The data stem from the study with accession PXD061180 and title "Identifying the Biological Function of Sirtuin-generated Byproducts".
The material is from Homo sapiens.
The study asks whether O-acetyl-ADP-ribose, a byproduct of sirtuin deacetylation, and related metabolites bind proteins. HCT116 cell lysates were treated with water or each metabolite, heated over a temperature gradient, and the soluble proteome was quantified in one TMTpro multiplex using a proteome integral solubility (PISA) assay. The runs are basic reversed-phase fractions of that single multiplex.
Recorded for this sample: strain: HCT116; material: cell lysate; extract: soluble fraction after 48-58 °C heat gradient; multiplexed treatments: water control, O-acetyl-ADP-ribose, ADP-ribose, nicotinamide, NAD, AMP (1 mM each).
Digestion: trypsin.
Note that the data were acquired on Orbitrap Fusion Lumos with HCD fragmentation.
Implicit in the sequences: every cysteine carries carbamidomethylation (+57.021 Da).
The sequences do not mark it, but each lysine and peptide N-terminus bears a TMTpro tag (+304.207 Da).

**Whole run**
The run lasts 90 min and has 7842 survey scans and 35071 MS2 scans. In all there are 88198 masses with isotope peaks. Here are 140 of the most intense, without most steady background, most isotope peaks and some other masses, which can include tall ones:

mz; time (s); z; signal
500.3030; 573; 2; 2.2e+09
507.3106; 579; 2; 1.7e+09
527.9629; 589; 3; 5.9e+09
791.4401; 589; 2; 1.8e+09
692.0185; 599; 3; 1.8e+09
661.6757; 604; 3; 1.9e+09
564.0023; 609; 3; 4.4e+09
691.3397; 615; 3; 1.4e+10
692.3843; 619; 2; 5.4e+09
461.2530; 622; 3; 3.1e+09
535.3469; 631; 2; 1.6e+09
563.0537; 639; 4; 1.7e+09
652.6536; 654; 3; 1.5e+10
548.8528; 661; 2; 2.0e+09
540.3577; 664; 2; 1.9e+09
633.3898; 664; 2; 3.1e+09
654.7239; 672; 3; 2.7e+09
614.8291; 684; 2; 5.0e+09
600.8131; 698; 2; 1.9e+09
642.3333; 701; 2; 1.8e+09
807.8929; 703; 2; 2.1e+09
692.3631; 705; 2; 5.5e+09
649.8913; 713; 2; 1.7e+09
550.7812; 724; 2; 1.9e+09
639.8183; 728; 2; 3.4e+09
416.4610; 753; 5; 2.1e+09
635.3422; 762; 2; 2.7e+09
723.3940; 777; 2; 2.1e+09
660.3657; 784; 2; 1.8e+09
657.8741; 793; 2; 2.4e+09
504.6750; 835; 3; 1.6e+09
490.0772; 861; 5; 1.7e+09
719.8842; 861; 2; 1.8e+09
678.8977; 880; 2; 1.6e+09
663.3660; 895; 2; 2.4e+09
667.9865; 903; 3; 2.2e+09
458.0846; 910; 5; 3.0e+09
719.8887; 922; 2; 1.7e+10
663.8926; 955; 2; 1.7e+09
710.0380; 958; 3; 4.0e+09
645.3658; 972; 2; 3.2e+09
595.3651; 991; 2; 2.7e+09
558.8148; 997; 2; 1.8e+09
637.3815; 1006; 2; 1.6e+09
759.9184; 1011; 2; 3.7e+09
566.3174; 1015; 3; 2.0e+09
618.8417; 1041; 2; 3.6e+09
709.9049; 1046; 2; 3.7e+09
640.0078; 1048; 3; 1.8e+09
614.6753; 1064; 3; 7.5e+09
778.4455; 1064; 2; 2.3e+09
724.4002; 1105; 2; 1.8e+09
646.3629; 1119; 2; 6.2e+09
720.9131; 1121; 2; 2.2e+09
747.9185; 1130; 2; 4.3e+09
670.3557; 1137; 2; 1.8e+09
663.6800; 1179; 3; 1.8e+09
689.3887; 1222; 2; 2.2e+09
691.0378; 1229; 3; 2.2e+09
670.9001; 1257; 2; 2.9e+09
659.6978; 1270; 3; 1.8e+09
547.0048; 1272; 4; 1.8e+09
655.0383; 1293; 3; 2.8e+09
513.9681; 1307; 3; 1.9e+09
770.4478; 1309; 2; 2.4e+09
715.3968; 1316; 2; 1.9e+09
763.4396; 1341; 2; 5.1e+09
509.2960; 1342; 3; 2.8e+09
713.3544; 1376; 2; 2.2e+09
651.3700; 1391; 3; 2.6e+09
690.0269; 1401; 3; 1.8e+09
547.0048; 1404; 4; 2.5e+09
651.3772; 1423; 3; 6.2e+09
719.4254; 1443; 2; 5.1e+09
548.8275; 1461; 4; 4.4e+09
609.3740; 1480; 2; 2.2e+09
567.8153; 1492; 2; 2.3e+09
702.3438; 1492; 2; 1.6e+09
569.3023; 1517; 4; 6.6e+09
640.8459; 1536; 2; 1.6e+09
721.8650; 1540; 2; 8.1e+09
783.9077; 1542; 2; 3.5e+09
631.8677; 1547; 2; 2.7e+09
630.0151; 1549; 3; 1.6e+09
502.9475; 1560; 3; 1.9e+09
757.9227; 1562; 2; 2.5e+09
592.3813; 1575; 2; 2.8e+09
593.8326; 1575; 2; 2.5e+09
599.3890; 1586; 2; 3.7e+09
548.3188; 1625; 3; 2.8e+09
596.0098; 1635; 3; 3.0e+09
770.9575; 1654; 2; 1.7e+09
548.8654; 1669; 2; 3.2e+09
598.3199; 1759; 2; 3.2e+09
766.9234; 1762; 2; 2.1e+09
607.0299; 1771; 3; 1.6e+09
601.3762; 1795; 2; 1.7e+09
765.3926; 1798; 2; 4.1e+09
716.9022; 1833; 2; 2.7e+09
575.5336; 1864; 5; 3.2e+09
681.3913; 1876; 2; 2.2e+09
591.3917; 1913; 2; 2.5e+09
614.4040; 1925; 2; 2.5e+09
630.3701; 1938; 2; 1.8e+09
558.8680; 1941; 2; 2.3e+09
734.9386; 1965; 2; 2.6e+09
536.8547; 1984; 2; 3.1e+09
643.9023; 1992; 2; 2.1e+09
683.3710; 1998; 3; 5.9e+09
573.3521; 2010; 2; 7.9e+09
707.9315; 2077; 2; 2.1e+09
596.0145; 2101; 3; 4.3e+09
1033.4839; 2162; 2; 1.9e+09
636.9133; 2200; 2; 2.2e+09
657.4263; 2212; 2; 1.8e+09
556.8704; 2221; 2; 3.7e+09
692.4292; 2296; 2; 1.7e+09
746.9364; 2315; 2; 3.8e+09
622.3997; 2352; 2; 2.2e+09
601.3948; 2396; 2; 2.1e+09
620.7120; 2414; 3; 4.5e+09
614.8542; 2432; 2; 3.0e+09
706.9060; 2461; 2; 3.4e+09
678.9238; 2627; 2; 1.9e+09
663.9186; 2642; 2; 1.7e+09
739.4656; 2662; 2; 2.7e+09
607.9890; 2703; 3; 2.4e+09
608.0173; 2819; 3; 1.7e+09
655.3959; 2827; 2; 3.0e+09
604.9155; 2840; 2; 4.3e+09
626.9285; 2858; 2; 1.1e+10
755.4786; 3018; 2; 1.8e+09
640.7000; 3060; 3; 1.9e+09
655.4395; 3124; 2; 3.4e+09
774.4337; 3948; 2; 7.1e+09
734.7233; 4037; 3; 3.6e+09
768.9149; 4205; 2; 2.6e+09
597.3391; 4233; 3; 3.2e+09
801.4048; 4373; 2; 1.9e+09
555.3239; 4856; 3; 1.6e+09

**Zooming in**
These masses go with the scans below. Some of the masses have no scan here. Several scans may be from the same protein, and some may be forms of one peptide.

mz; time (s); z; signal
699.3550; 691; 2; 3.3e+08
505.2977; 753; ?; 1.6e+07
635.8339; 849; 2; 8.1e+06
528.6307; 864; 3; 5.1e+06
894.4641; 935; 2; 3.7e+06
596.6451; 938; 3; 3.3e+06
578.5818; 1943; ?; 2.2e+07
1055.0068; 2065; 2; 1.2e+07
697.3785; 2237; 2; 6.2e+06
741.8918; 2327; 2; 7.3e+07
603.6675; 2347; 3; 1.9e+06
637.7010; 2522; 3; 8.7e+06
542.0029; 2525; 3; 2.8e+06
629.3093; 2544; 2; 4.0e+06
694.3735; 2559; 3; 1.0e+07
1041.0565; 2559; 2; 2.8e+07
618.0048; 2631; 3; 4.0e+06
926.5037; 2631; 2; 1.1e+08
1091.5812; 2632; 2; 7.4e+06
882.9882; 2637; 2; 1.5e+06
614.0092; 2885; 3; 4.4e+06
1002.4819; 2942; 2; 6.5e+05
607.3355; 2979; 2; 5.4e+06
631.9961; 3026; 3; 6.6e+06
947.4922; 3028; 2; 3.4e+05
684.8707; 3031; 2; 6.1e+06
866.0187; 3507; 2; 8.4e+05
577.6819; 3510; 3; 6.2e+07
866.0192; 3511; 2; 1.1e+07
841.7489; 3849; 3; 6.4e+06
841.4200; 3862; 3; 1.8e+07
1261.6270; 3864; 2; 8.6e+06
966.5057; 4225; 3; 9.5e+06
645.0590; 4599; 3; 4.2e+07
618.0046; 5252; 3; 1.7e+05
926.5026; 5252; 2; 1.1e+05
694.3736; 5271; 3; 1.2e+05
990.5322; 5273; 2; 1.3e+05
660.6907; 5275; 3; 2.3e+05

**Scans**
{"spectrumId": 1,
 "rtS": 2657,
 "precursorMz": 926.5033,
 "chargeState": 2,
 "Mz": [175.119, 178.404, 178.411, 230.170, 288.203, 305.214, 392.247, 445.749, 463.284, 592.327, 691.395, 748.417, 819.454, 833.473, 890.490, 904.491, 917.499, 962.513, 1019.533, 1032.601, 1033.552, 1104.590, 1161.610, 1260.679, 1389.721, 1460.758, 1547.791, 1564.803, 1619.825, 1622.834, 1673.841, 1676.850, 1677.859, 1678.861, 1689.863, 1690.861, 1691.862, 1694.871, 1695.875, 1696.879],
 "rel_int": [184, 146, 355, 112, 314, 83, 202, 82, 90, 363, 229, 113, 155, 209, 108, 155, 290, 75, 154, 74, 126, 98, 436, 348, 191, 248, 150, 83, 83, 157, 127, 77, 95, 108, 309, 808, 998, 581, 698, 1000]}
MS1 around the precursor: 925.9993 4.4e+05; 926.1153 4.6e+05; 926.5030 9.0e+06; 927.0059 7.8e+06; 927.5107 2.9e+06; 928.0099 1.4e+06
Peptide: SAEVGAAETTLTELR (confidence 0.99)
From: Keratin, type I cytoskeletal 18 (KRT18, P05783) (or a close relative)
What each peak is: 175.119 -> y1, 288.203 -> y2, 833.473 -> y7, 962.513 -> y8, 1033.552 -> y9, 1104.590 -> y10, 1161.610 -> y11, 1260.679 -> y12, 1389.721 -> y13, 1460.758 -> y14, 392.247 -> b1, 463.284 -> b2, 592.327 -> b3, 691.395 -> b4, 748.417 -> b5, 819.454 -> b6, 890.490 -> b7, 1019.533 -> b8, 1564.803 -> b13, 917.499 -> parent-H2O^2, 305.214 -> whole tag

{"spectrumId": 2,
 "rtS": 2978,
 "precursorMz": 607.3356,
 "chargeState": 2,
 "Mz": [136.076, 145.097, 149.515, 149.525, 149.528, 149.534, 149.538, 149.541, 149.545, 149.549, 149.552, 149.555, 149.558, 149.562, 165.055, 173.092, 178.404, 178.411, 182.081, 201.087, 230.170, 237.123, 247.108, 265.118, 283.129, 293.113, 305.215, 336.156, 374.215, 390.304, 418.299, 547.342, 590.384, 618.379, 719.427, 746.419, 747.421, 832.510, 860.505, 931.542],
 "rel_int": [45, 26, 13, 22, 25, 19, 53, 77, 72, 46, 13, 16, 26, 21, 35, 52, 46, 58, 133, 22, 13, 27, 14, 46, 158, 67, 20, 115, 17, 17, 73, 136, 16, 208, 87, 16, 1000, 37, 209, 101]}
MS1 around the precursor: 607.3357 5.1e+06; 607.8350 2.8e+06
Peptide: LEAEIATY (confidence 0.99)
From: Keratin, type I cytoskeletal 18 (KRT18, P05783) (or a close relative)
What each peak is: 182.081 -> y1, 283.129 -> y2, 418.299 -> b1, 547.342 -> b2, 618.379 -> b3, 747.421 -> b4, 860.505 -> b5, 931.542 -> b6, 265.118 -> y2-H2O, 336.156 -> y3-H2O, 390.304 -> a1, 590.384 -> a3, 719.427 -> a4, 832.510 -> a5, 145.097 -> internal AT-CO, 173.092 -> internal AT, 201.087 -> internal EA, 136.076 -> Imm-Y, 305.215 -> whole tag

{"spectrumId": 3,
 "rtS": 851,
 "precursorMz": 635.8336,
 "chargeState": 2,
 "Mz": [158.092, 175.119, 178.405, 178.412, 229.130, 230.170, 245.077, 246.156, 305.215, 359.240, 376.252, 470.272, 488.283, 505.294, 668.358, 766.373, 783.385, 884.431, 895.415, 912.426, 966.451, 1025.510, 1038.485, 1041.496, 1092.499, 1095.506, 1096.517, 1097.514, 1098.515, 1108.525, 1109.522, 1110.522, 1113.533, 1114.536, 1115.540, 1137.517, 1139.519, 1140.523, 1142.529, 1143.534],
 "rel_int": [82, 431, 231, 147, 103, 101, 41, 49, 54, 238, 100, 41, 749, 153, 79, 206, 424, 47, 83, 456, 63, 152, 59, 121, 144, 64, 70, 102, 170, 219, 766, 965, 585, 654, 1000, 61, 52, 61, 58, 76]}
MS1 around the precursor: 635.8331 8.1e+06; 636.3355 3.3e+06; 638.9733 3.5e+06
Peptide: AQ(+0.98)YDELAR (confidence 0.99)
From: Keratin, type I cytoskeletal 18 (KRT18, P05783) (or a close relative)
What each peak is: 175.119 -> y1, 246.156 -> y2, 359.240 -> y3, 488.283 -> y4, 766.373 -> y6, 895.415 -> y7, 376.252 -> b1, 505.294 -> b2, 668.358 -> b3, 783.385 -> b4, 912.426 -> b5, 1025.510 -> b6, 158.092 -> y1-NH3, 229.130 -> y2-NH3, 470.272 -> y4-H2O, 884.431 -> a5, 305.215 -> whole tag

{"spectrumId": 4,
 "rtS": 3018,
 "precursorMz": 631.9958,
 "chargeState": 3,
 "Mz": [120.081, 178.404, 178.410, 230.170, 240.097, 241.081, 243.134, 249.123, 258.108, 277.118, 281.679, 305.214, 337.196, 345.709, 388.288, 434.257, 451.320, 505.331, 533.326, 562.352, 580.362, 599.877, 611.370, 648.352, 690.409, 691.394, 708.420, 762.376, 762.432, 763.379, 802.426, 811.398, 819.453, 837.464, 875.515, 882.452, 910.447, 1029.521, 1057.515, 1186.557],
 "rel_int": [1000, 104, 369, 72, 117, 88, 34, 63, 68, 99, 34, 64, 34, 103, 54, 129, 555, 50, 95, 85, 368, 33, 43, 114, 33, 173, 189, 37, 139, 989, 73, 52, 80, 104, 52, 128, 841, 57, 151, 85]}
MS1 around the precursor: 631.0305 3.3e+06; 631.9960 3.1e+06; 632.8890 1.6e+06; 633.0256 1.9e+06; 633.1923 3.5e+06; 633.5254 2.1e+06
Peptide: EVDDFFEQEK (confidence 0.99)
From: Sorting nexin-5 (SNX5, Q9Y5X3)
What each peak is: 451.320 -> y1, 580.362 -> y2, 708.420 -> y3, 837.464 -> y4, 434.257 -> b1, 533.326 -> b2, 648.352 -> b3, 763.379 -> b4, 910.447 -> b5, 1057.515 -> b6, 1186.557 -> b7, 562.352 -> y2-H2O, 281.679 -> y2-H2O^2, 690.409 -> y3-H2O, 691.394 -> y3-NH3, 345.709 -> y3-H2O^2, 819.453 -> y4-H2O, 505.331 -> a2, 882.452 -> a5, 1029.521 -> a6, 240.097 -> internal EQ-H2O, 249.123 -> internal FE-CO, 258.108 -> internal EQ, 277.118 -> internal FE, 120.081 -> Imm-F, 305.214 -> whole tag

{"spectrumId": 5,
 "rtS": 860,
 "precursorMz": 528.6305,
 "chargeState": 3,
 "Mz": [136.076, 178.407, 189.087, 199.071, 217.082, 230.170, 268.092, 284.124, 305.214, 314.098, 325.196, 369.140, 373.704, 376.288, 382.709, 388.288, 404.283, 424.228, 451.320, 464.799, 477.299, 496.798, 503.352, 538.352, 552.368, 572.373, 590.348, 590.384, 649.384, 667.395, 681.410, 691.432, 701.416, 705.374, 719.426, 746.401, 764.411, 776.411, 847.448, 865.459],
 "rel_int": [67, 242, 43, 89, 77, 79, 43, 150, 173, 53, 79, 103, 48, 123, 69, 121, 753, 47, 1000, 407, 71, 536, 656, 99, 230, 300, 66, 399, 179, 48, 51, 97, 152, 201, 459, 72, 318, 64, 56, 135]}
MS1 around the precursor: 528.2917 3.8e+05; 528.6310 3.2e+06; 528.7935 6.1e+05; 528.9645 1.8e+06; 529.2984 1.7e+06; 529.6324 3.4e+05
Peptide: VVSETN(-17.03)DTK (confidence 0.75); else another sequence or form (confidence 0.25)
From: Keratin, type I cytoskeletal 18 (KRT18, P05783) (or a close relative), if the peptide is right
What each peak is: 451.320 -> y1, 552.368 -> y2, 667.395 -> y3, 764.411 -> y4, 382.709 -> y4^2, 865.459 -> y5, 404.283 -> b1, 503.352 -> b2, 590.384 -> b3, 719.426 -> b4, 649.384 -> y3-H2O, 325.196 -> y3-H2O^2, 746.401 -> y4-H2O, 373.704 -> y4-H2O^2, 847.448 -> y5-H2O, 424.228 -> y5-H2O^2, 572.373 -> b3-H2O, 701.416 -> b4-H2O, 376.288 -> a1, 691.432 -> a4, 189.087 -> internal SE-CO, 199.071 -> internal TN(-17.03), 217.082 -> internal SE, 314.098 -> internal TN(-17.03)D, 305.214 -> whole tag

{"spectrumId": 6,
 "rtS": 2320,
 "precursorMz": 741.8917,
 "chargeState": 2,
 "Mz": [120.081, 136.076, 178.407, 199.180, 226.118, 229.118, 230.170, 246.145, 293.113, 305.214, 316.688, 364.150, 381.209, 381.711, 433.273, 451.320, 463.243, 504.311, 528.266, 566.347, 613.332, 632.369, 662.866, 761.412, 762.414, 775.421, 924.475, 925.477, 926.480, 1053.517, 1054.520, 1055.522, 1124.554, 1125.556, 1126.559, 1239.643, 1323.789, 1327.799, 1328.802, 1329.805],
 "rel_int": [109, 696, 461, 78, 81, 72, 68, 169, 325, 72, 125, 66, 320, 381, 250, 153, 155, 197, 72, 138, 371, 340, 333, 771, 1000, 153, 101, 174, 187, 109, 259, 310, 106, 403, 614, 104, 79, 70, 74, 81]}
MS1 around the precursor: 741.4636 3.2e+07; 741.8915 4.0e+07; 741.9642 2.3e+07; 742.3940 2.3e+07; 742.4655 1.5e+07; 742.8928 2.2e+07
Peptide: QAQEYEALLN (confidence 0.99)
From: Keratin, type I cytoskeletal 18 (KRT18, P05783) (or a close relative)
What each peak is: 246.145 -> y2, 433.273 -> b1, 504.311 -> b2, 632.369 -> b3, 761.412 -> b4, 924.475 -> b5, 1053.517 -> b6, 1124.554 -> b7, 229.118 -> y2-NH3, 364.150 -> internal YEA, 136.076 -> Imm-Y, 305.214 -> whole tag

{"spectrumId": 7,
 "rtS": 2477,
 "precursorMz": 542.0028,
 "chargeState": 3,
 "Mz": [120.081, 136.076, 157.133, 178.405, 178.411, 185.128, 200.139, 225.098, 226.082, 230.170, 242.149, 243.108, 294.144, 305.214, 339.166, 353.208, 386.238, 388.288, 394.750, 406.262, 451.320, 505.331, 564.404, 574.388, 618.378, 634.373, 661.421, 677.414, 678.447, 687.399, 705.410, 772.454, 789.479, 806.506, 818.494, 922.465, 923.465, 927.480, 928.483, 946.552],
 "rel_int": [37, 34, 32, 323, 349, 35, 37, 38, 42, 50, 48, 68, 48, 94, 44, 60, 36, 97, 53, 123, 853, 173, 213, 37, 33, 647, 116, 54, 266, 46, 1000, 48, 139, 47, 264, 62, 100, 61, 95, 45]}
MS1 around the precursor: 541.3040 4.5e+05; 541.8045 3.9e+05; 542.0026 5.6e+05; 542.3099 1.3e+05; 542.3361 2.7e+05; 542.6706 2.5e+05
Peptide: TVEALQNLK (confidence 0.99)
From: Acidic leucine-rich nuclear phosphoprotein 32 family member E (ANP32E, Q9BTT0)
What each peak is: 451.320 -> y1, 564.404 -> y2, 678.447 -> y3, 806.506 -> y4, 406.262 -> b1, 505.331 -> b2, 634.373 -> b3, 705.410 -> b4, 818.494 -> b5, 946.552 -> b6, 661.421 -> y3-NH3, 789.479 -> y4-NH3, 687.399 -> b4-H2O, 677.414 -> a4, 157.133 -> internal AL-CO, 185.128 -> internal AL, 242.149 -> internal LQ, 243.108 -> internal QN, 305.214 -> whole tag

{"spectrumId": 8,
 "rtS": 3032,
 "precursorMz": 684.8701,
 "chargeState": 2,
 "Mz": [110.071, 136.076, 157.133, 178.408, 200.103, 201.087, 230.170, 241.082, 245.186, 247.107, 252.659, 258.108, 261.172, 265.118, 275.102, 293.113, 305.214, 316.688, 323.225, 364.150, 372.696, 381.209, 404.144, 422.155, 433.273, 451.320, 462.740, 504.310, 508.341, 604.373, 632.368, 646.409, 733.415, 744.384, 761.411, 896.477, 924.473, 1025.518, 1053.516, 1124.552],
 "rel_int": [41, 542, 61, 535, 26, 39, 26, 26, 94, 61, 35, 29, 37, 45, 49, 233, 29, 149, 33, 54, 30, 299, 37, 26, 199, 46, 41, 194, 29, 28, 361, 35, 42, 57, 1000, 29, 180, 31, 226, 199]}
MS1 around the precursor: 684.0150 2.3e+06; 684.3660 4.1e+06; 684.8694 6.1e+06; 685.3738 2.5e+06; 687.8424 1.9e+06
Relative to scan 6, the neutral mass is about 114.04 Da lighter. Shared peaks include that scan's b1, b2, b3, b4, b5, b6 and b7.
Peptide: QAQEYEALL (confidence 0.99)
From: Keratin, type I cytoskeletal 18 (KRT18, P05783) (or a close relative)
What each peak is: 245.186 -> y2, 433.273 -> b1, 504.310 -> b2, 632.368 -> b3, 761.411 -> b4, 924.473 -> b5, 1053.516 -> b6, 1124.552 -> b7, 744.384 -> b4-NH3, 604.373 -> a3, 733.415 -> a4, 896.477 -> a5, 1025.518 -> a6, 200.103 -> internal AQ, 201.087 -> internal EA, 258.108 -> internal QE, 265.118 -> internal EY-CO, 275.102 -> internal EY-H2O, 293.113 -> internal EY, 364.150 -> internal YEA, 404.144 -> internal EYE-H2O, 422.155 -> internal EYE, 136.076 -> Imm-Y, 305.214 -> whole tag

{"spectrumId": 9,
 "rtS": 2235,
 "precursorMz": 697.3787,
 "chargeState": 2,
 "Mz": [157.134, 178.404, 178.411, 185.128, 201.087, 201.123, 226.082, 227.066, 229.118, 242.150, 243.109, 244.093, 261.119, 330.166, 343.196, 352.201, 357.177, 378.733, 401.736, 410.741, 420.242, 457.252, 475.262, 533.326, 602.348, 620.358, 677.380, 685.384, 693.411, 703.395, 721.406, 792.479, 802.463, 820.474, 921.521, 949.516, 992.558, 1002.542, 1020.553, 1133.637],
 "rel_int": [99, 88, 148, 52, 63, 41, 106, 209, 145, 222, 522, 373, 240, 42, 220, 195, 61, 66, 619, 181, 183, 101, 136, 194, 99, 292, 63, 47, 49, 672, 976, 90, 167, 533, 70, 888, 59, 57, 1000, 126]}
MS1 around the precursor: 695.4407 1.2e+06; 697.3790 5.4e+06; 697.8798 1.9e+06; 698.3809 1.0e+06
Peptide: DLSTVEALQN (confidence 0.99)
From: Acidic leucine-rich nuclear phosphoprotein 32 family member E (ANP32E, Q9BTT0)
What each peak is: 261.119 -> y2, 420.242 -> b1, 533.326 -> b2, 620.358 -> b3, 721.406 -> b4, 820.474 -> b5, 949.516 -> b6, 1020.553 -> b7, 1133.637 -> b8, 243.109 -> y2-H2O, 244.093 -> y2-NH3, 357.177 -> y3-NH3, 602.348 -> b3-H2O, 703.395 -> b4-H2O, 802.463 -> b5-H2O, 1002.542 -> b7-H2O, 693.411 -> a4, 792.479 -> a5, 921.521 -> a6, 992.558 -> a7, 157.134 -> internal AL-CO, 185.128 -> internal AL, 201.087 -> internal EA, 201.123 -> internal LS, 229.118 -> internal VE, 242.150 -> internal LQ, 330.166 -> internal TVE

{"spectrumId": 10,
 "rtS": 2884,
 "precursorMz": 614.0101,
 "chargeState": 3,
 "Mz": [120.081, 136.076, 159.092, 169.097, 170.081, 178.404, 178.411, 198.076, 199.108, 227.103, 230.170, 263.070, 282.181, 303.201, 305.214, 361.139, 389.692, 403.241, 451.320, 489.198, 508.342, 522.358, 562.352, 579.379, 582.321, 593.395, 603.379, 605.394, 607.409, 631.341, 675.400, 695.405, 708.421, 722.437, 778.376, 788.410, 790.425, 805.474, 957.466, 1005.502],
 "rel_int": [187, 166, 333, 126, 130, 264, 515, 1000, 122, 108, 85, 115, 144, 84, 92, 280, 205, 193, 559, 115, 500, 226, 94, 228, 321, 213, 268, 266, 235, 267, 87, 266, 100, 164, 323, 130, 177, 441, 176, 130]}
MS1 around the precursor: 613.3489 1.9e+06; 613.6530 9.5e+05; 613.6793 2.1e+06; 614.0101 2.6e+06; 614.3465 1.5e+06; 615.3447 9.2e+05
Peptide: YYM(+15.99)LNIEAAK (confidence 0.99)
From: Sorting nexin-5 (SNX5, Q9Y5X3)
What each peak is: 451.320 -> y1, 522.358 -> y2, 593.395 -> y3, 722.437 -> y4, 631.341 -> b2, 778.376 -> b3, 1005.502 -> b5, 136.076 -> Imm-Y, 305.214 -> whole tag

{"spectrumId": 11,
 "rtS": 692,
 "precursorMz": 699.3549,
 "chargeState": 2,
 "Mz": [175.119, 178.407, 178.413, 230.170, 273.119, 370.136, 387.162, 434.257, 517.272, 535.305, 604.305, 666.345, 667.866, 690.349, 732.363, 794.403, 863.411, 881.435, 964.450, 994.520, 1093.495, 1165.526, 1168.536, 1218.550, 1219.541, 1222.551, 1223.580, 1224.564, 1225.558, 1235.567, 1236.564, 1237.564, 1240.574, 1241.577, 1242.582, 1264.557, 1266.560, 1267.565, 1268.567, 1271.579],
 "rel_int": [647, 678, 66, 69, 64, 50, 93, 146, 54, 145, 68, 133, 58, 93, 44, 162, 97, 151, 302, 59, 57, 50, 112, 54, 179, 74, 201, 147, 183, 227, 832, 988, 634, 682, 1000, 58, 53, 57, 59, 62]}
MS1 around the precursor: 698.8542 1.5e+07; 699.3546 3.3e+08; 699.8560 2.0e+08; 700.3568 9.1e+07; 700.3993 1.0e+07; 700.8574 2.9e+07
Peptide: ETMQSLNDR (confidence 0.99)
From: Keratin, type I cytoskeletal 18 (KRT18, P05783) (or a close relative)
What each peak is: 175.119 -> y1, 517.272 -> y4, 604.305 -> y5, 732.363 -> y6, 863.411 -> y7, 964.450 -> y8, 434.257 -> b1, 535.305 -> b2, 666.345 -> b3, 794.403 -> b4, 881.435 -> b5, 994.520 -> b6, 1223.580 -> b8, 273.119 -> y2-NH3, 387.162 -> y3-NH3, 690.349 -> parent-H2O^2

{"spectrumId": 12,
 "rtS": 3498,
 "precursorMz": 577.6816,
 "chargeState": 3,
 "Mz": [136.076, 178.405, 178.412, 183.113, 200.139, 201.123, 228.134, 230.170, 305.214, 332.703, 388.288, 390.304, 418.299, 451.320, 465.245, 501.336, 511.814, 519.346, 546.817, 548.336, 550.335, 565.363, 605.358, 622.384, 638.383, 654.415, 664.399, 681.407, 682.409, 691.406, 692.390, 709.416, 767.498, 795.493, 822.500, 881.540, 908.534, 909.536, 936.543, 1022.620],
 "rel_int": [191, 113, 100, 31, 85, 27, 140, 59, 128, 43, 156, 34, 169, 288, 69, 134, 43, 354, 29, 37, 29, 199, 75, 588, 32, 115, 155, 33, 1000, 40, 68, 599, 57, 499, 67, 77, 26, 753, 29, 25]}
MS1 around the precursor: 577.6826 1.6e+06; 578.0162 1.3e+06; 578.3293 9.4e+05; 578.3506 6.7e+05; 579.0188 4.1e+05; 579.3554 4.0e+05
Peptide: LTYLNLSGNK (confidence 0.99)
From: Acidic leucine-rich nuclear phosphoprotein 32 family member E (ANP32E, Q9BTT0)
What each peak is: 451.320 -> y1, 565.363 -> y2, 622.384 -> y3, 709.416 -> y4, 822.500 -> y5, 936.543 -> y6, 418.299 -> b1, 519.346 -> b2, 682.409 -> b3, 795.493 -> b4, 909.536 -> b5, 1022.620 -> b6, 548.336 -> y2-NH3, 605.358 -> y3-NH3, 691.406 -> y4-H2O, 692.390 -> y4-NH3, 501.336 -> b2-H2O, 664.399 -> b3-H2O, 390.304 -> a1, 654.415 -> a3, 767.498 -> a4, 881.540 -> a5, 183.113 -> internal LS-H2O, 200.139 -> internal LN-CO, 201.123 -> internal LS, 228.134 -> internal LN, 136.076 -> Imm-Y, 305.214 -> whole tag

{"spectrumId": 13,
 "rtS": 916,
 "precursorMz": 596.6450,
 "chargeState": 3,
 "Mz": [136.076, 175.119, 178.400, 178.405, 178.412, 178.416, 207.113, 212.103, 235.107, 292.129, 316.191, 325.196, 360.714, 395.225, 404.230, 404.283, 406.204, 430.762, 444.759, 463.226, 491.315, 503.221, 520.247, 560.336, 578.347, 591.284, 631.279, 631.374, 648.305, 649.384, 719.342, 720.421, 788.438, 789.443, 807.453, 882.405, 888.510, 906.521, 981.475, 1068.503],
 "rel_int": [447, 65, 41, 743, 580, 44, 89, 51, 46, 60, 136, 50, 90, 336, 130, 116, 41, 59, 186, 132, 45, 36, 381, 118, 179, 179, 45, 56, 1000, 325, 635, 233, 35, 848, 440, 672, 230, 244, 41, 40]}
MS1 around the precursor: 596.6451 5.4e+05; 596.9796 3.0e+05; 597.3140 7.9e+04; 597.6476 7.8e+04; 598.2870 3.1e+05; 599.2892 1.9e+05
Peptide: VSSAASVYAGAGGSGSR (confidence 0.99)
From: Keratin, type I cytoskeletal 18 (KRT18, P05783) (or a close relative)
What each peak is: 175.119 -> y1, 406.204 -> y4, 463.226 -> y5, 520.247 -> y6, 591.284 -> y7, 648.305 -> y8, 719.342 -> y9, 882.405 -> y10, 981.475 -> y11, 1068.503 -> y12, 404.283 -> b1, 491.315 -> b2, 578.347 -> b3, 649.384 -> b4, 720.421 -> b5, 807.453 -> b6, 906.521 -> b7, 503.221 -> y6-NH3, 631.279 -> y8-NH3, 560.336 -> b3-H2O, 631.374 -> b4-H2O, 789.443 -> b6-H2O, 888.510 -> b7-H2O, 207.113 -> internal YA-CO, 235.107 -> internal YA, 292.129 -> internal YAG, 136.076 -> Imm-Y

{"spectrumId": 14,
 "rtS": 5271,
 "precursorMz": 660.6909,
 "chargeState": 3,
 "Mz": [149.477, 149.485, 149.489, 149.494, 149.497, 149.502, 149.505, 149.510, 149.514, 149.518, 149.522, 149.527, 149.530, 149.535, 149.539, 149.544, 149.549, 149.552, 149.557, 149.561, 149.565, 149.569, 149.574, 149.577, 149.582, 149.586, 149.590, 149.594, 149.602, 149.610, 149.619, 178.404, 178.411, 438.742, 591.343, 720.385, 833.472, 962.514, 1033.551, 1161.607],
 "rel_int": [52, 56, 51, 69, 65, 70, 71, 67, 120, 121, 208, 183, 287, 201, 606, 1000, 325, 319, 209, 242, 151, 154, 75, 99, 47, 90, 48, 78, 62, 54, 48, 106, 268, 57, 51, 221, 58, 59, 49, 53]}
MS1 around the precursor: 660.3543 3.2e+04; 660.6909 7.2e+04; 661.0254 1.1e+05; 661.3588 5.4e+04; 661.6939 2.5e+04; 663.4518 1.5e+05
Relative to scan 1, this peptide measures about 128.06 Da heavier. Recurring here: that scan's y7, y8, y9 and y11. Moved by the same mass: scan 1's b2 to 591.343 (b3 here), b3 to 720.385 (b4 here).
Peptide: QSAEVGAAETTLTELR (confidence 0.90)
From: Keratin, type I cytoskeletal 18 (KRT18, P05783) (or a close relative)
What each peak is: 833.472 -> y7, 962.514 -> y8, 1033.551 -> y9, 1161.607 -> y11, 591.343 -> b3, 720.385 -> b4

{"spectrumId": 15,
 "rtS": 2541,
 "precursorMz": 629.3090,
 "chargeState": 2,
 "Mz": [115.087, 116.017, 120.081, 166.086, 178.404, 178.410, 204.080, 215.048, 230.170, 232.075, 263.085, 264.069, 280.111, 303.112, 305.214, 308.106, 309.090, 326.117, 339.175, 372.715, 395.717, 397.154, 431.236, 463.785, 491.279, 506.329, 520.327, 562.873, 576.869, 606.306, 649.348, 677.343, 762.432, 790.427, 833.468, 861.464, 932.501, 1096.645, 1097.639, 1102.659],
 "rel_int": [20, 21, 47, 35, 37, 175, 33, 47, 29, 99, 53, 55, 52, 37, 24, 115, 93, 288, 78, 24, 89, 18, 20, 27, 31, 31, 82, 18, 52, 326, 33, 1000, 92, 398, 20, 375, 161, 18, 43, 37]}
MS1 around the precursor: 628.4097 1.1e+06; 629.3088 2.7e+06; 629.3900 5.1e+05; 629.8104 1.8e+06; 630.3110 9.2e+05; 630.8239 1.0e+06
Peptide: GEDAIAACF (confidence 0.99)
From: Kunitz-type protease inhibitor 1 (SPINT1, O43278)
What each peak is: 166.086 -> y1, 326.117 -> y2, 397.154 -> y3, 491.279 -> b2, 606.306 -> b3, 677.343 -> b4, 790.427 -> b5, 861.464 -> b6, 932.501 -> b7, 308.106 -> y2-H2O, 649.348 -> a4, 762.432 -> a5, 833.468 -> a6, 204.080 -> internal AC-CO, 232.075 -> internal AC, 303.112 -> internal AAC, 120.081 -> Imm-F, 305.214 -> whole tag

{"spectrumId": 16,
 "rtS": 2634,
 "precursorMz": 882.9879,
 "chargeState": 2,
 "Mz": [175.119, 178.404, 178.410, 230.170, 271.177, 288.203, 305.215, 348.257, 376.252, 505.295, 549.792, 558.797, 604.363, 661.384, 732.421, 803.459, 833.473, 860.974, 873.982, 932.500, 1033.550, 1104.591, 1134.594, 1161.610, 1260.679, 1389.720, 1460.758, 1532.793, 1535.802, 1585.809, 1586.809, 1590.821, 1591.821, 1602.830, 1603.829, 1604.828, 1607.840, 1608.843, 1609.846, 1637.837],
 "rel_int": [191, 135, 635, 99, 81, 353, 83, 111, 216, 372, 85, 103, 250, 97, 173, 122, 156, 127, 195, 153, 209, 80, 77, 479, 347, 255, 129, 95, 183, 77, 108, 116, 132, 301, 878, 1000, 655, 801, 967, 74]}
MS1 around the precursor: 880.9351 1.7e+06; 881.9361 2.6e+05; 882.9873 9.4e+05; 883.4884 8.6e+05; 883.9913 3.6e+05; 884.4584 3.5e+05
Against scan 1, the neutral mass is about 87.03 Da lighter. The peaks in common include that scan's y1, y2, y7, y10, y11, y12 and y13. Shifted by that mass: scan 1's b2 to 376.252 (b1 here), b3 to 505.295 (b2 here), b4 to 604.363 (b3 here), b5 to 661.384 (b4 here), b6 to 732.421 (b5 here).
Peptide: AEVGAAETTLTELR (confidence 0.99)
From: Keratin, type I cytoskeletal 18 (KRT18, P05783) (or a close relative)
What each peak is: 175.119 -> y1, 288.203 -> y2, 833.473 -> y7, 1104.591 -> y10, 1161.610 -> y11, 1260.679 -> y12, 1389.720 -> y13, 376.252 -> b1, 505.295 -> b2, 604.363 -> b3, 661.384 -> b4, 732.421 -> b5, 803.459 -> b6, 932.500 -> b7, 1033.550 -> b8, 1134.594 -> b9, 271.177 -> y2-NH3, 348.257 -> a1, 873.982 -> parent-H2O^2, 305.215 -> whole tag

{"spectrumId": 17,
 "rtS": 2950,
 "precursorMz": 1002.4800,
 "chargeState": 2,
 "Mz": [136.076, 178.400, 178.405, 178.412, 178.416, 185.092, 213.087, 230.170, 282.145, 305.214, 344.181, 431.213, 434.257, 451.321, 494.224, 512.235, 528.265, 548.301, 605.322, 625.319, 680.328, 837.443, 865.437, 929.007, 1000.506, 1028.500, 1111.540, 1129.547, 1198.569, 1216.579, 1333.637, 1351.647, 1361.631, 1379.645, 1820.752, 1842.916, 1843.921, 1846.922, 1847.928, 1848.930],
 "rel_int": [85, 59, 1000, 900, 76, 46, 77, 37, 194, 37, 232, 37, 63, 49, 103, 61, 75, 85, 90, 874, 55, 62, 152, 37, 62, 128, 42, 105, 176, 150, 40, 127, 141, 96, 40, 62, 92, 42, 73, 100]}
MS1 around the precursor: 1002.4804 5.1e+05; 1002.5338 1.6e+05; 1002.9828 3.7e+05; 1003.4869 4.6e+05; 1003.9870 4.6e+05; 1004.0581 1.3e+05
Peptide: ENGPYYTSYPPSPDL (confidence 0.99)
From: Ganglioside-induced differentiation-associated protein 2 (GDAP2, Q9NXN4)
What each peak is: 344.181 -> y3, 431.213 -> y4, 528.265 -> y5, 625.319 -> y6, 434.257 -> b1, 548.301 -> b2, 605.322 -> b3, 865.437 -> b5, 1028.500 -> b6, 1129.547 -> b7, 1216.579 -> b8, 1379.645 -> b9, 1111.540 -> b7-H2O, 1198.569 -> b8-H2O, 1361.631 -> b9-H2O, 837.443 -> a5, 1000.506 -> a6, 1351.647 -> a9, 185.092 -> internal PS, 213.087 -> internal PD, 282.145 -> internal PPS, 494.224 -> internal PPSPD, 136.076 -> Imm-Y, 305.214 -> whole tag

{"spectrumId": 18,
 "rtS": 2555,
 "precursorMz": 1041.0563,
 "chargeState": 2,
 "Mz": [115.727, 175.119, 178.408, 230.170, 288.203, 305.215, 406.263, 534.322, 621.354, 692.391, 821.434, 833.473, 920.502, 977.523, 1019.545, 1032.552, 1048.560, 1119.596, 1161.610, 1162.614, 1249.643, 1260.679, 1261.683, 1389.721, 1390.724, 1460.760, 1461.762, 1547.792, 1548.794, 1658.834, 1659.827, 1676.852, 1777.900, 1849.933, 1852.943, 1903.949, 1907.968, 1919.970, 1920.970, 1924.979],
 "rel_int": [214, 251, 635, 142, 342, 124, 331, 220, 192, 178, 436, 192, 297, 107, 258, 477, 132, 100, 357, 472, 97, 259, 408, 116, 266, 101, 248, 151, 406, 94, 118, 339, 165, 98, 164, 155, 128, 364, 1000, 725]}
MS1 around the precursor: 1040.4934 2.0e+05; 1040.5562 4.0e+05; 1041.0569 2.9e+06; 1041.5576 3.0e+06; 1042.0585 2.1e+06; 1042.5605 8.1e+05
Compared with scan 14, this peptide measures about 101.05 Da heavier. Recurring here: that scan's y7 and y11. Shifted by that mass: that scan's b3 to 692.391 (b4 here), b4 to 821.434 (b5 here).
Peptide: TQSAEVGAAETTLTELR (confidence 0.99)
From: Keratin, type I cytoskeletal 18 (KRT18, P05783) (or a close relative)
What each peak is: 175.119 -> y1, 288.203 -> y2, 833.473 -> y7, 1161.610 -> y11, 1260.679 -> y12, 1389.721 -> y13, 1460.760 -> y14, 1547.792 -> y15, 406.263 -> b1, 534.322 -> b2, 621.354 -> b3, 692.391 -> b4, 821.434 -> b5, 920.502 -> b6, 977.523 -> b7, 1048.560 -> b8, 1119.596 -> b9, 1658.834 -> y16-NH3, 1032.552 -> parent-NH3^2, 305.215 -> whole tag, 1162.614 -> y11 M+1, 1659.827 -> y16-NH3 M+1

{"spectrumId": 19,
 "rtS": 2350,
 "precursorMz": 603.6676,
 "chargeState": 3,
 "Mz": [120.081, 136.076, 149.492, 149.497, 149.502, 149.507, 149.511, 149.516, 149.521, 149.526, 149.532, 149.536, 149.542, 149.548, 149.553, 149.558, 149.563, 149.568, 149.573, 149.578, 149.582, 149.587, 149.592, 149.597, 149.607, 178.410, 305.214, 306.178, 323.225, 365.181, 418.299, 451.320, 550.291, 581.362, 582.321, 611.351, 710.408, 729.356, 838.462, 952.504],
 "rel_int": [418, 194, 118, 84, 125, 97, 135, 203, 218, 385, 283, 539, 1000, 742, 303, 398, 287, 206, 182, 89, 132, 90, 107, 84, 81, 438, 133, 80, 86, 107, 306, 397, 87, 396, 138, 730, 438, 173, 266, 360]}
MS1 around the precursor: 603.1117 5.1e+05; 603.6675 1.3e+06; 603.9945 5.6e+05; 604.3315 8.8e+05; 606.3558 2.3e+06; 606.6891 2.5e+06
Peptide: LYEQNFVCK (confidence 0.99)
From: Kunitz-type protease inhibitor 1 (SPINT1, O43278)
What each peak is: 451.320 -> y1, 611.351 -> y2, 306.178 -> y2^2, 418.299 -> b1, 581.362 -> b2, 710.408 -> b3, 838.462 -> b4, 952.504 -> b5, 120.081 -> Imm-F, 136.076 -> Imm-Y, 305.214 -> whole tag

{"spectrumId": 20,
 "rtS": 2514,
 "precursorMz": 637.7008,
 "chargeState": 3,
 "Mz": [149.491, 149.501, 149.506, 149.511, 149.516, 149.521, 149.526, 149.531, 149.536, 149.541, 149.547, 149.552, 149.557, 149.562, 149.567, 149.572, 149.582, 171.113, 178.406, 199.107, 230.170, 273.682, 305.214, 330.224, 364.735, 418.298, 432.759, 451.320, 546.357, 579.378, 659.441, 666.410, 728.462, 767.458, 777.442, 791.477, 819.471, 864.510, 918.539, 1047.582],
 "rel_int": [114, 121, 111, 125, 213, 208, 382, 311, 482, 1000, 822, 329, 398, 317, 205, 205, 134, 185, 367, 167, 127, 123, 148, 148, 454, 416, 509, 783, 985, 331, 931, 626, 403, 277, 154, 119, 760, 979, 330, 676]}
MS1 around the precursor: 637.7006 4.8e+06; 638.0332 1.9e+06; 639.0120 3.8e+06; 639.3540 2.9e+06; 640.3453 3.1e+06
Peptide: LQICVEPTSQK (confidence 0.99)
From: Mucosa-associated lymphoid tissue lymphoma translocation protein 1 (MALT1, Q9UDY8)
What each peak is: 451.320 -> y1, 579.378 -> y2, 666.410 -> y3, 767.458 -> y4, 864.510 -> y5, 432.759 -> y5^2, 418.298 -> b1, 546.357 -> b2, 659.441 -> b3, 819.471 -> b4, 918.539 -> b5, 1047.582 -> b6, 791.477 -> a4, 171.113 -> internal PT-CO, 199.107 -> internal PT, 305.214 -> whole tag

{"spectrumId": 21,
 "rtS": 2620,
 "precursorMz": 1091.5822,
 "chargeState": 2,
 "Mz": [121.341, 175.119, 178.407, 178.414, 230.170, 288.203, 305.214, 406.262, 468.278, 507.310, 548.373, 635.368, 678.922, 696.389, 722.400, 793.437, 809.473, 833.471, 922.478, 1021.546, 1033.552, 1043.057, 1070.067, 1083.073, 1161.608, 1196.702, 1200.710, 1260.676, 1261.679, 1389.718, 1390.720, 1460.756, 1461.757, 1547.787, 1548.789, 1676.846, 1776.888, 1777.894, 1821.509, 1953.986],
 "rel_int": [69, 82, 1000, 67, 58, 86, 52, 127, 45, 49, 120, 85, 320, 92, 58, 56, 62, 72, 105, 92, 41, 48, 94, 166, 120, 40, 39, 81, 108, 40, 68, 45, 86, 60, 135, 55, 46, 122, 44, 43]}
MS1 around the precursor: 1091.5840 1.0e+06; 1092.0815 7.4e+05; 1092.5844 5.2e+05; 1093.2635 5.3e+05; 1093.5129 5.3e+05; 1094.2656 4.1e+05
Compared with scan 18, this peptide measures about 101.05 Da heavier. The peaks in common include that scan's y1, y2, y7, y11, y12, y13, y14 and y15. Shifted by that mass: that scan's b2 to 635.368 (b3 here), b3 to 722.400 (b4 here), b4 to 793.437 (b5 here), b5 to 922.478 (b6 here), b6 to 1021.546 (b7 here).
Peptide: TTQSAEVGAAETTLTELR (confidence 0.99)
From: Keratin, type I cytoskeletal 18 (KRT18, P05783) (or a close relative)
What each peak is: 175.119 -> y1, 288.203 -> y2, 833.471 -> y7, 1033.552 -> y9, 1161.608 -> y11, 1260.676 -> y12, 1389.718 -> y13, 1460.756 -> y14, 1547.787 -> y15, 1776.888 -> y17, 406.262 -> b1, 507.310 -> b2, 635.368 -> b3, 722.400 -> b4, 793.437 -> b5, 922.478 -> b6, 1021.546 -> b7, 1083.073 -> parent-NH3^2, 305.214 -> whole tag, 1261.679 -> y12 M+1

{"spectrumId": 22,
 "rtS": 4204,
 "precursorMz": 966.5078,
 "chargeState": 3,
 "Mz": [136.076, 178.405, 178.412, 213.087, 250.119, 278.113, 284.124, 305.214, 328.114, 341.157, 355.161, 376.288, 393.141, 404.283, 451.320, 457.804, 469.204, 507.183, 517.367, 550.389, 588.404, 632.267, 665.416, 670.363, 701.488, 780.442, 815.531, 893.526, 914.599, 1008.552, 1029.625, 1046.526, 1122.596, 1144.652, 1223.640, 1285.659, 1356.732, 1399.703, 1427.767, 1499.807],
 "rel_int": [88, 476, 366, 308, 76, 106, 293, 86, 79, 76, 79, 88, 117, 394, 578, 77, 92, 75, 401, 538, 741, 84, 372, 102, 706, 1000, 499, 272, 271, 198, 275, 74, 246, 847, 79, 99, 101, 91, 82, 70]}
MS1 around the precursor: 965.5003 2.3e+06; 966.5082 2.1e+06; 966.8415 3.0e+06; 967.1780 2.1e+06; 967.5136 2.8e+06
Peptide: unidentified

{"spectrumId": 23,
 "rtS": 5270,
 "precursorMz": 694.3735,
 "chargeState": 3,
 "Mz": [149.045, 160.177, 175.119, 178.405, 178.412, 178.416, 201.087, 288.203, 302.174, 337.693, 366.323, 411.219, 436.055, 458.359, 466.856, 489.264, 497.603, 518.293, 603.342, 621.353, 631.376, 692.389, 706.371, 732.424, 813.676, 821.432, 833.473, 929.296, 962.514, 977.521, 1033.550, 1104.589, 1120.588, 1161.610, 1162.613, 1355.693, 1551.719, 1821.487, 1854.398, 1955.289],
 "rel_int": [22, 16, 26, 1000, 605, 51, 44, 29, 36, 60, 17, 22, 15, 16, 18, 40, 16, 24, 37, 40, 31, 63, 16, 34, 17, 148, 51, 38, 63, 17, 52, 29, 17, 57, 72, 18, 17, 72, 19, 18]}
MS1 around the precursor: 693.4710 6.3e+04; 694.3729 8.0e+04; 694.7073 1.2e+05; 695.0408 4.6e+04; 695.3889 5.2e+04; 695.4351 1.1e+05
Same neutral mass as scan 18, at another charge, but 45 min later. Shared peaks include that scan's b3, b4, b5, b7, y1, y2, y7 and y11.
Peptide: TQSAEVGAAETTLTELR (confidence 0.99)
From: Keratin, type I cytoskeletal 18 (KRT18, P05783) (or a close relative)
What each peak is: 175.119 -> y1, 288.203 -> y2, 518.293 -> y4, 631.376 -> y5, 732.424 -> y6, 833.473 -> y7, 962.514 -> y8, 1033.550 -> y9, 1104.589 -> y10, 1161.610 -> y11, 621.353 -> b3, 692.389 -> b4, 821.432 -> b5, 977.521 -> b7, 603.342 -> b3-H2O, 1162.613 -> y11 M+1

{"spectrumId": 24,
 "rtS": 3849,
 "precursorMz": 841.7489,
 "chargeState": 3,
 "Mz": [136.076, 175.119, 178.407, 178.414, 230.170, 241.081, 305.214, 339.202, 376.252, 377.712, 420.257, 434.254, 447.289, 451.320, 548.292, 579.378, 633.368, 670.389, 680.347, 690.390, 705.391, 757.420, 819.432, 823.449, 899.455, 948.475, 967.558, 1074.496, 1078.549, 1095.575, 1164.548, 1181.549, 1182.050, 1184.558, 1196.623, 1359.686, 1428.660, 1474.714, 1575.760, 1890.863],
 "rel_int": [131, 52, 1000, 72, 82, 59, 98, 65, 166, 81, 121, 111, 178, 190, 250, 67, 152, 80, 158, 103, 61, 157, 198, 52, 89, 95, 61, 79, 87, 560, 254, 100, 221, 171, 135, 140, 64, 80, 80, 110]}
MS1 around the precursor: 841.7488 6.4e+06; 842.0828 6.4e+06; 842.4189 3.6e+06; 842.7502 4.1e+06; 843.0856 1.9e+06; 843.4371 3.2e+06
Peptide: FAFSPLSEEEEEDEQK selected as M+1 (confidence 0.80); else another sequence or form (confidence 0.20)
From: Transmembrane protein 87A (TMEM87A, Q8NBN3), if the peptide is right
What each peak is: 451.320 -> y1, 579.378 -> y2, 823.449 -> y4, 670.389 -> b3, 757.420 -> b4, 967.558 -> b6, 305.214 -> whole tag

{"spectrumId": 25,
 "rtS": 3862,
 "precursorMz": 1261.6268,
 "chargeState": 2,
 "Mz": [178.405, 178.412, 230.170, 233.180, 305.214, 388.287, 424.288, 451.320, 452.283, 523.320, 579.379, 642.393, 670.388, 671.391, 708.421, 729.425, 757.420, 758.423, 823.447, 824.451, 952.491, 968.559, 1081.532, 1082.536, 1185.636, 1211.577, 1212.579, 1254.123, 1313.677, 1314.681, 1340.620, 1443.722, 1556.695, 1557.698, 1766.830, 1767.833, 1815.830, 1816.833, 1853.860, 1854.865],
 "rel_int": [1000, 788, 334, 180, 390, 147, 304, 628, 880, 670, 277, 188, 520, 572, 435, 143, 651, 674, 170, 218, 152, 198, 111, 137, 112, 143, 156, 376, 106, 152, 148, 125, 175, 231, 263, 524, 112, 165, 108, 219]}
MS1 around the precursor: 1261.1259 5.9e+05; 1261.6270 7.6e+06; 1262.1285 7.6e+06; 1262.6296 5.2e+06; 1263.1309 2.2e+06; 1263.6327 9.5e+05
Peptide: FAFSPLSEEEEEDEQK (confidence 0.99)
From: Transmembrane protein 87A (TMEM87A, Q8NBN3)
What each peak is: 451.320 -> y1, 579.379 -> y2, 708.421 -> y3, 823.447 -> y4, 952.491 -> y5, 1081.532 -> y6, 452.283 -> b1, 523.320 -> b2, 670.388 -> b3, 757.420 -> b4, 424.288 -> a1, 642.393 -> a3, 729.425 -> a4, 305.214 -> whole tag, 1082.536 -> y6 M+1

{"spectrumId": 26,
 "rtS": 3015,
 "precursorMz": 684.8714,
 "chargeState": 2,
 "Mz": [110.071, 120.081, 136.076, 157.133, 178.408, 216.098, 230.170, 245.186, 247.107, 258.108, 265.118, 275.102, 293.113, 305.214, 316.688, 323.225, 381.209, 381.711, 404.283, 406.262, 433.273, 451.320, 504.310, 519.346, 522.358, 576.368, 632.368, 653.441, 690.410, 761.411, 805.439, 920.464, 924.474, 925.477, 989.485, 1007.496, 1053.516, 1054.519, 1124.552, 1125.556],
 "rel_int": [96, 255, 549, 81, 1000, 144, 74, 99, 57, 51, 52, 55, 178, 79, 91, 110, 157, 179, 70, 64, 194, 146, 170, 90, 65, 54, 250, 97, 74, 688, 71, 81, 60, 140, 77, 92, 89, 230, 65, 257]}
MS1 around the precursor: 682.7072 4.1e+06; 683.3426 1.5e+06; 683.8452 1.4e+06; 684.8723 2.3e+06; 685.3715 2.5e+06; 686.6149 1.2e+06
The same precursor as scan 8 and at about the same time. The peaks in common include scan 8's b1, b2, b3, b4, b5, b6, b7 and y2.
Peptide: QAQEYEALL (confidence 0.99)
From: Keratin, type I cytoskeletal 18 (KRT18, P05783) (or a close relative)
What each peak is: 245.186 -> y2, 433.273 -> b1, 504.310 -> b2, 632.368 -> b3, 761.411 -> b4, 924.474 -> b5, 1053.516 -> b6, 1124.552 -> b7, 136.076 -> Imm-Y, 305.214 -> whole tag

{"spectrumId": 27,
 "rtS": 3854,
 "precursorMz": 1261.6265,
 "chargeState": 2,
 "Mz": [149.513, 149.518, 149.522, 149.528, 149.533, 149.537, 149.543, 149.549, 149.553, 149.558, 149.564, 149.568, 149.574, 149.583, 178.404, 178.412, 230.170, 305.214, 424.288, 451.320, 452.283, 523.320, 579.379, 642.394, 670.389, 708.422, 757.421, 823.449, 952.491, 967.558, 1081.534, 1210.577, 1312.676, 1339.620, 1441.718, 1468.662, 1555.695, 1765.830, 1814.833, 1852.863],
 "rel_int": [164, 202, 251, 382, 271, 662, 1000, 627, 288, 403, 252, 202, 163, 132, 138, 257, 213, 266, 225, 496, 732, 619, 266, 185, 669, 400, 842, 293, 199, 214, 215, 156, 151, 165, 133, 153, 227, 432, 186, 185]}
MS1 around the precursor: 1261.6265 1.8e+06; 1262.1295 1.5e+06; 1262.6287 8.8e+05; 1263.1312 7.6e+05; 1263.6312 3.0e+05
Same precursor as scan 25 and at about the same time. Shared peaks include that scan's b3, b4, y1, y2, y3, y4, y5 and y6.
Peptide: FAFSPLSEEEEEDEQK (confidence 0.99)
From: Transmembrane protein 87A (TMEM87A, Q8NBN3)
What each peak is: 451.320 -> y1, 579.379 -> y2, 708.422 -> y3, 823.449 -> y4, 952.491 -> y5, 1081.534 -> y6, 1210.577 -> y7, 1339.620 -> y8, 1468.662 -> y9, 1555.695 -> y10, 1765.830 -> y12, 1852.863 -> y13, 452.283 -> b1, 523.320 -> b2, 670.389 -> b3, 757.421 -> b4, 967.558 -> b6, 1312.676 -> b9, 1441.718 -> b10, 1814.833 -> b13, 424.288 -> a1, 642.394 -> a3, 305.214 -> whole tag

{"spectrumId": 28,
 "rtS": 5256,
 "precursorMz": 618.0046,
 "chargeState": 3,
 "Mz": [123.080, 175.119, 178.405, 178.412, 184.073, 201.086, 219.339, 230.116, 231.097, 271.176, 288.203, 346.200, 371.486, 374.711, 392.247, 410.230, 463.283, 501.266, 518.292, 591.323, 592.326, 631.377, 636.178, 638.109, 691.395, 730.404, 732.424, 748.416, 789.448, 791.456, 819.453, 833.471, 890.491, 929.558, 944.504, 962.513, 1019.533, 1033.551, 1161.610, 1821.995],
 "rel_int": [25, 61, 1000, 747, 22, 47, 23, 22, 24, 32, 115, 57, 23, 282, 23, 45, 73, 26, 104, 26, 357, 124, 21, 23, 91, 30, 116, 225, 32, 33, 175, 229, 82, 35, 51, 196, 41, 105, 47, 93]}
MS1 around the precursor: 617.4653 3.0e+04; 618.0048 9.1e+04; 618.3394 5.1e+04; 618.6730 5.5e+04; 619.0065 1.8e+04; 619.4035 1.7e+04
Same neutral mass as scan 1, in a different charge state, but 43 min later. Recurring here: that scan's b7, b8, y1, y2, y7, y8, y9 and y11.
Peptide: SAEVGAAETTLTELR (confidence 0.99)
From: Keratin, type I cytoskeletal 18 (KRT18, P05783) (or a close relative)
What each peak is: 175.119 -> y1, 288.203 -> y2, 518.292 -> y4, 631.377 -> y5, 732.424 -> y6, 833.471 -> y7, 962.513 -> y8, 1033.551 -> y9, 1161.610 -> y11, 392.247 -> b1, 463.283 -> b2, 592.326 -> b3, 691.395 -> b4, 748.416 -> b5, 819.453 -> b6, 890.491 -> b7, 1019.533 -> b8, 271.176 -> y2-NH3, 501.266 -> y4-NH3, 944.504 -> y8-H2O, 730.404 -> b5-H2O, 791.456 -> a6, 201.086 -> internal AE, 231.097 -> internal ET

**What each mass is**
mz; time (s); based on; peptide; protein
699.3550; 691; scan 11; ETMQSLNDR; KRT18 (or a close relative)
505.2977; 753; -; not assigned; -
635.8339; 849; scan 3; AQ(+0.98)YDELAR; KRT18 (or a close relative)
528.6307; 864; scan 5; VVSETN(-17.03)DTK (uncertain); KRT18 (or a close relative), if the peptide is right
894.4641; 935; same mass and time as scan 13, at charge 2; VSSAASVYAGAGGSGSR; KRT18 (or a close relative)
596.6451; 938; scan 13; VSSAASVYAGAGGSGSR; KRT18 (or a close relative)
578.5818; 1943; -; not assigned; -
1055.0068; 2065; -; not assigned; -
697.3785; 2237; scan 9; DLSTVEALQN; ANP32E
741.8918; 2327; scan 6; QAQEYEALLN; KRT18 (or a close relative)
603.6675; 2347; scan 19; LYEQNFVCK; SPINT1
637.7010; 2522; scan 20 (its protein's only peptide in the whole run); LQICVEPTSQK; MALT1 (rests on one peptide)
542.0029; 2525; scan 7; TVEALQNLK; ANP32E
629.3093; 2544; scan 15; GEDAIAACF; SPINT1
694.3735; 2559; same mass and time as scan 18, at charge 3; TQSAEVGAAETTLTELR; KRT18 (or a close relative)
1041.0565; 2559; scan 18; TQSAEVGAAETTLTELR; KRT18 (or a close relative)
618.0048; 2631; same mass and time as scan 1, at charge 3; SAEVGAAETTLTELR; KRT18 (or a close relative)
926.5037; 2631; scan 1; SAEVGAAETTLTELR; KRT18 (or a close relative)
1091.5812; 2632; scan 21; TTQSAEVGAAETTLTELR; KRT18 (or a close relative)
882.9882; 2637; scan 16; AEVGAAETTLTELR; KRT18 (or a close relative)
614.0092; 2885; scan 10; YYM(+15.99)LNIEAAK; SNX5
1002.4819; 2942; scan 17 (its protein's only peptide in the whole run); ENGPYYTSYPPSPDL; GDAP2 (rests on one peptide)
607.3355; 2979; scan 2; LEAEIATY; KRT18 (or a close relative)
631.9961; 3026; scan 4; EVDDFFEQEK; SNX5
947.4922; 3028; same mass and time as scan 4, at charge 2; EVDDFFEQEK; SNX5
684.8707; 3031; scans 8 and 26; QAQEYEALL; KRT18 (or a close relative)
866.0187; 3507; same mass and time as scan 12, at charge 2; LTYLNLSGNK; ANP32E
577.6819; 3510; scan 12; LTYLNLSGNK; ANP32E
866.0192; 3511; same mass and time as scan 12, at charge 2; LTYLNLSGNK; ANP32E
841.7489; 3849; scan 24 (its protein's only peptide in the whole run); FAFSPLSEEEEEDEQK selected as M+1 (uncertain); TMEM87A, if the peptide is right (rests on one peptide)
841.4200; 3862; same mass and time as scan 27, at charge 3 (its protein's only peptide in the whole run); FAFSPLSEEEEEDEQK; TMEM87A (rests on one peptide)
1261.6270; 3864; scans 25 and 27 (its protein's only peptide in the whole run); FAFSPLSEEEEEDEQK; TMEM87A (rests on one peptide)
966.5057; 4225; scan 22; not assigned; -
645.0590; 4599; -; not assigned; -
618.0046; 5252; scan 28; SAEVGAAETTLTELR; KRT18 (or a close relative)
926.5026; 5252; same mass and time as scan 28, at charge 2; SAEVGAAETTLTELR; KRT18 (or a close relative)
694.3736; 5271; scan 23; TQSAEVGAAETTLTELR; KRT18 (or a close relative)
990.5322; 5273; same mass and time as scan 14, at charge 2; QSAEVGAAETTLTELR; KRT18 (or a close relative)
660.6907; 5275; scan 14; QSAEVGAAETTLTELR; KRT18 (or a close relative)

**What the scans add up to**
- Scans 1, 2, 3, 6, 8, 11, 13, 14, 16, 18, 21, 23, 26 and 28: 11 peptides of Keratin, type I cytoskeletal 18 (KRT18, P05783). These scans cover residues 29-45, 82-90, 254-261, 283-300, 359-368 and 373-380 of its 430 residues. 1 of the peptides could also come from a close relative. Scan 5 may belong here too.
- Scans 4 and 10: 2 peptides of Sorting nexin-5 (SNX5, Q9Y5X3). These scans cover residues 204-213 and 297-306 of its 404 residues.
- Scans 7, 9 and 12: 3 peptides of Acidic leucine-rich nuclear phosphoprotein 32 family member E (ANP32E, Q9BTT0). These scans cover residues 90-99 and 102-113 of its 268 residues.
- Scans 15 and 19: 2 peptides of Kunitz-type protease inhibitor 1 (SPINT1, O43278). These scans cover residues 109-117 and 122-130 of its 529 residues.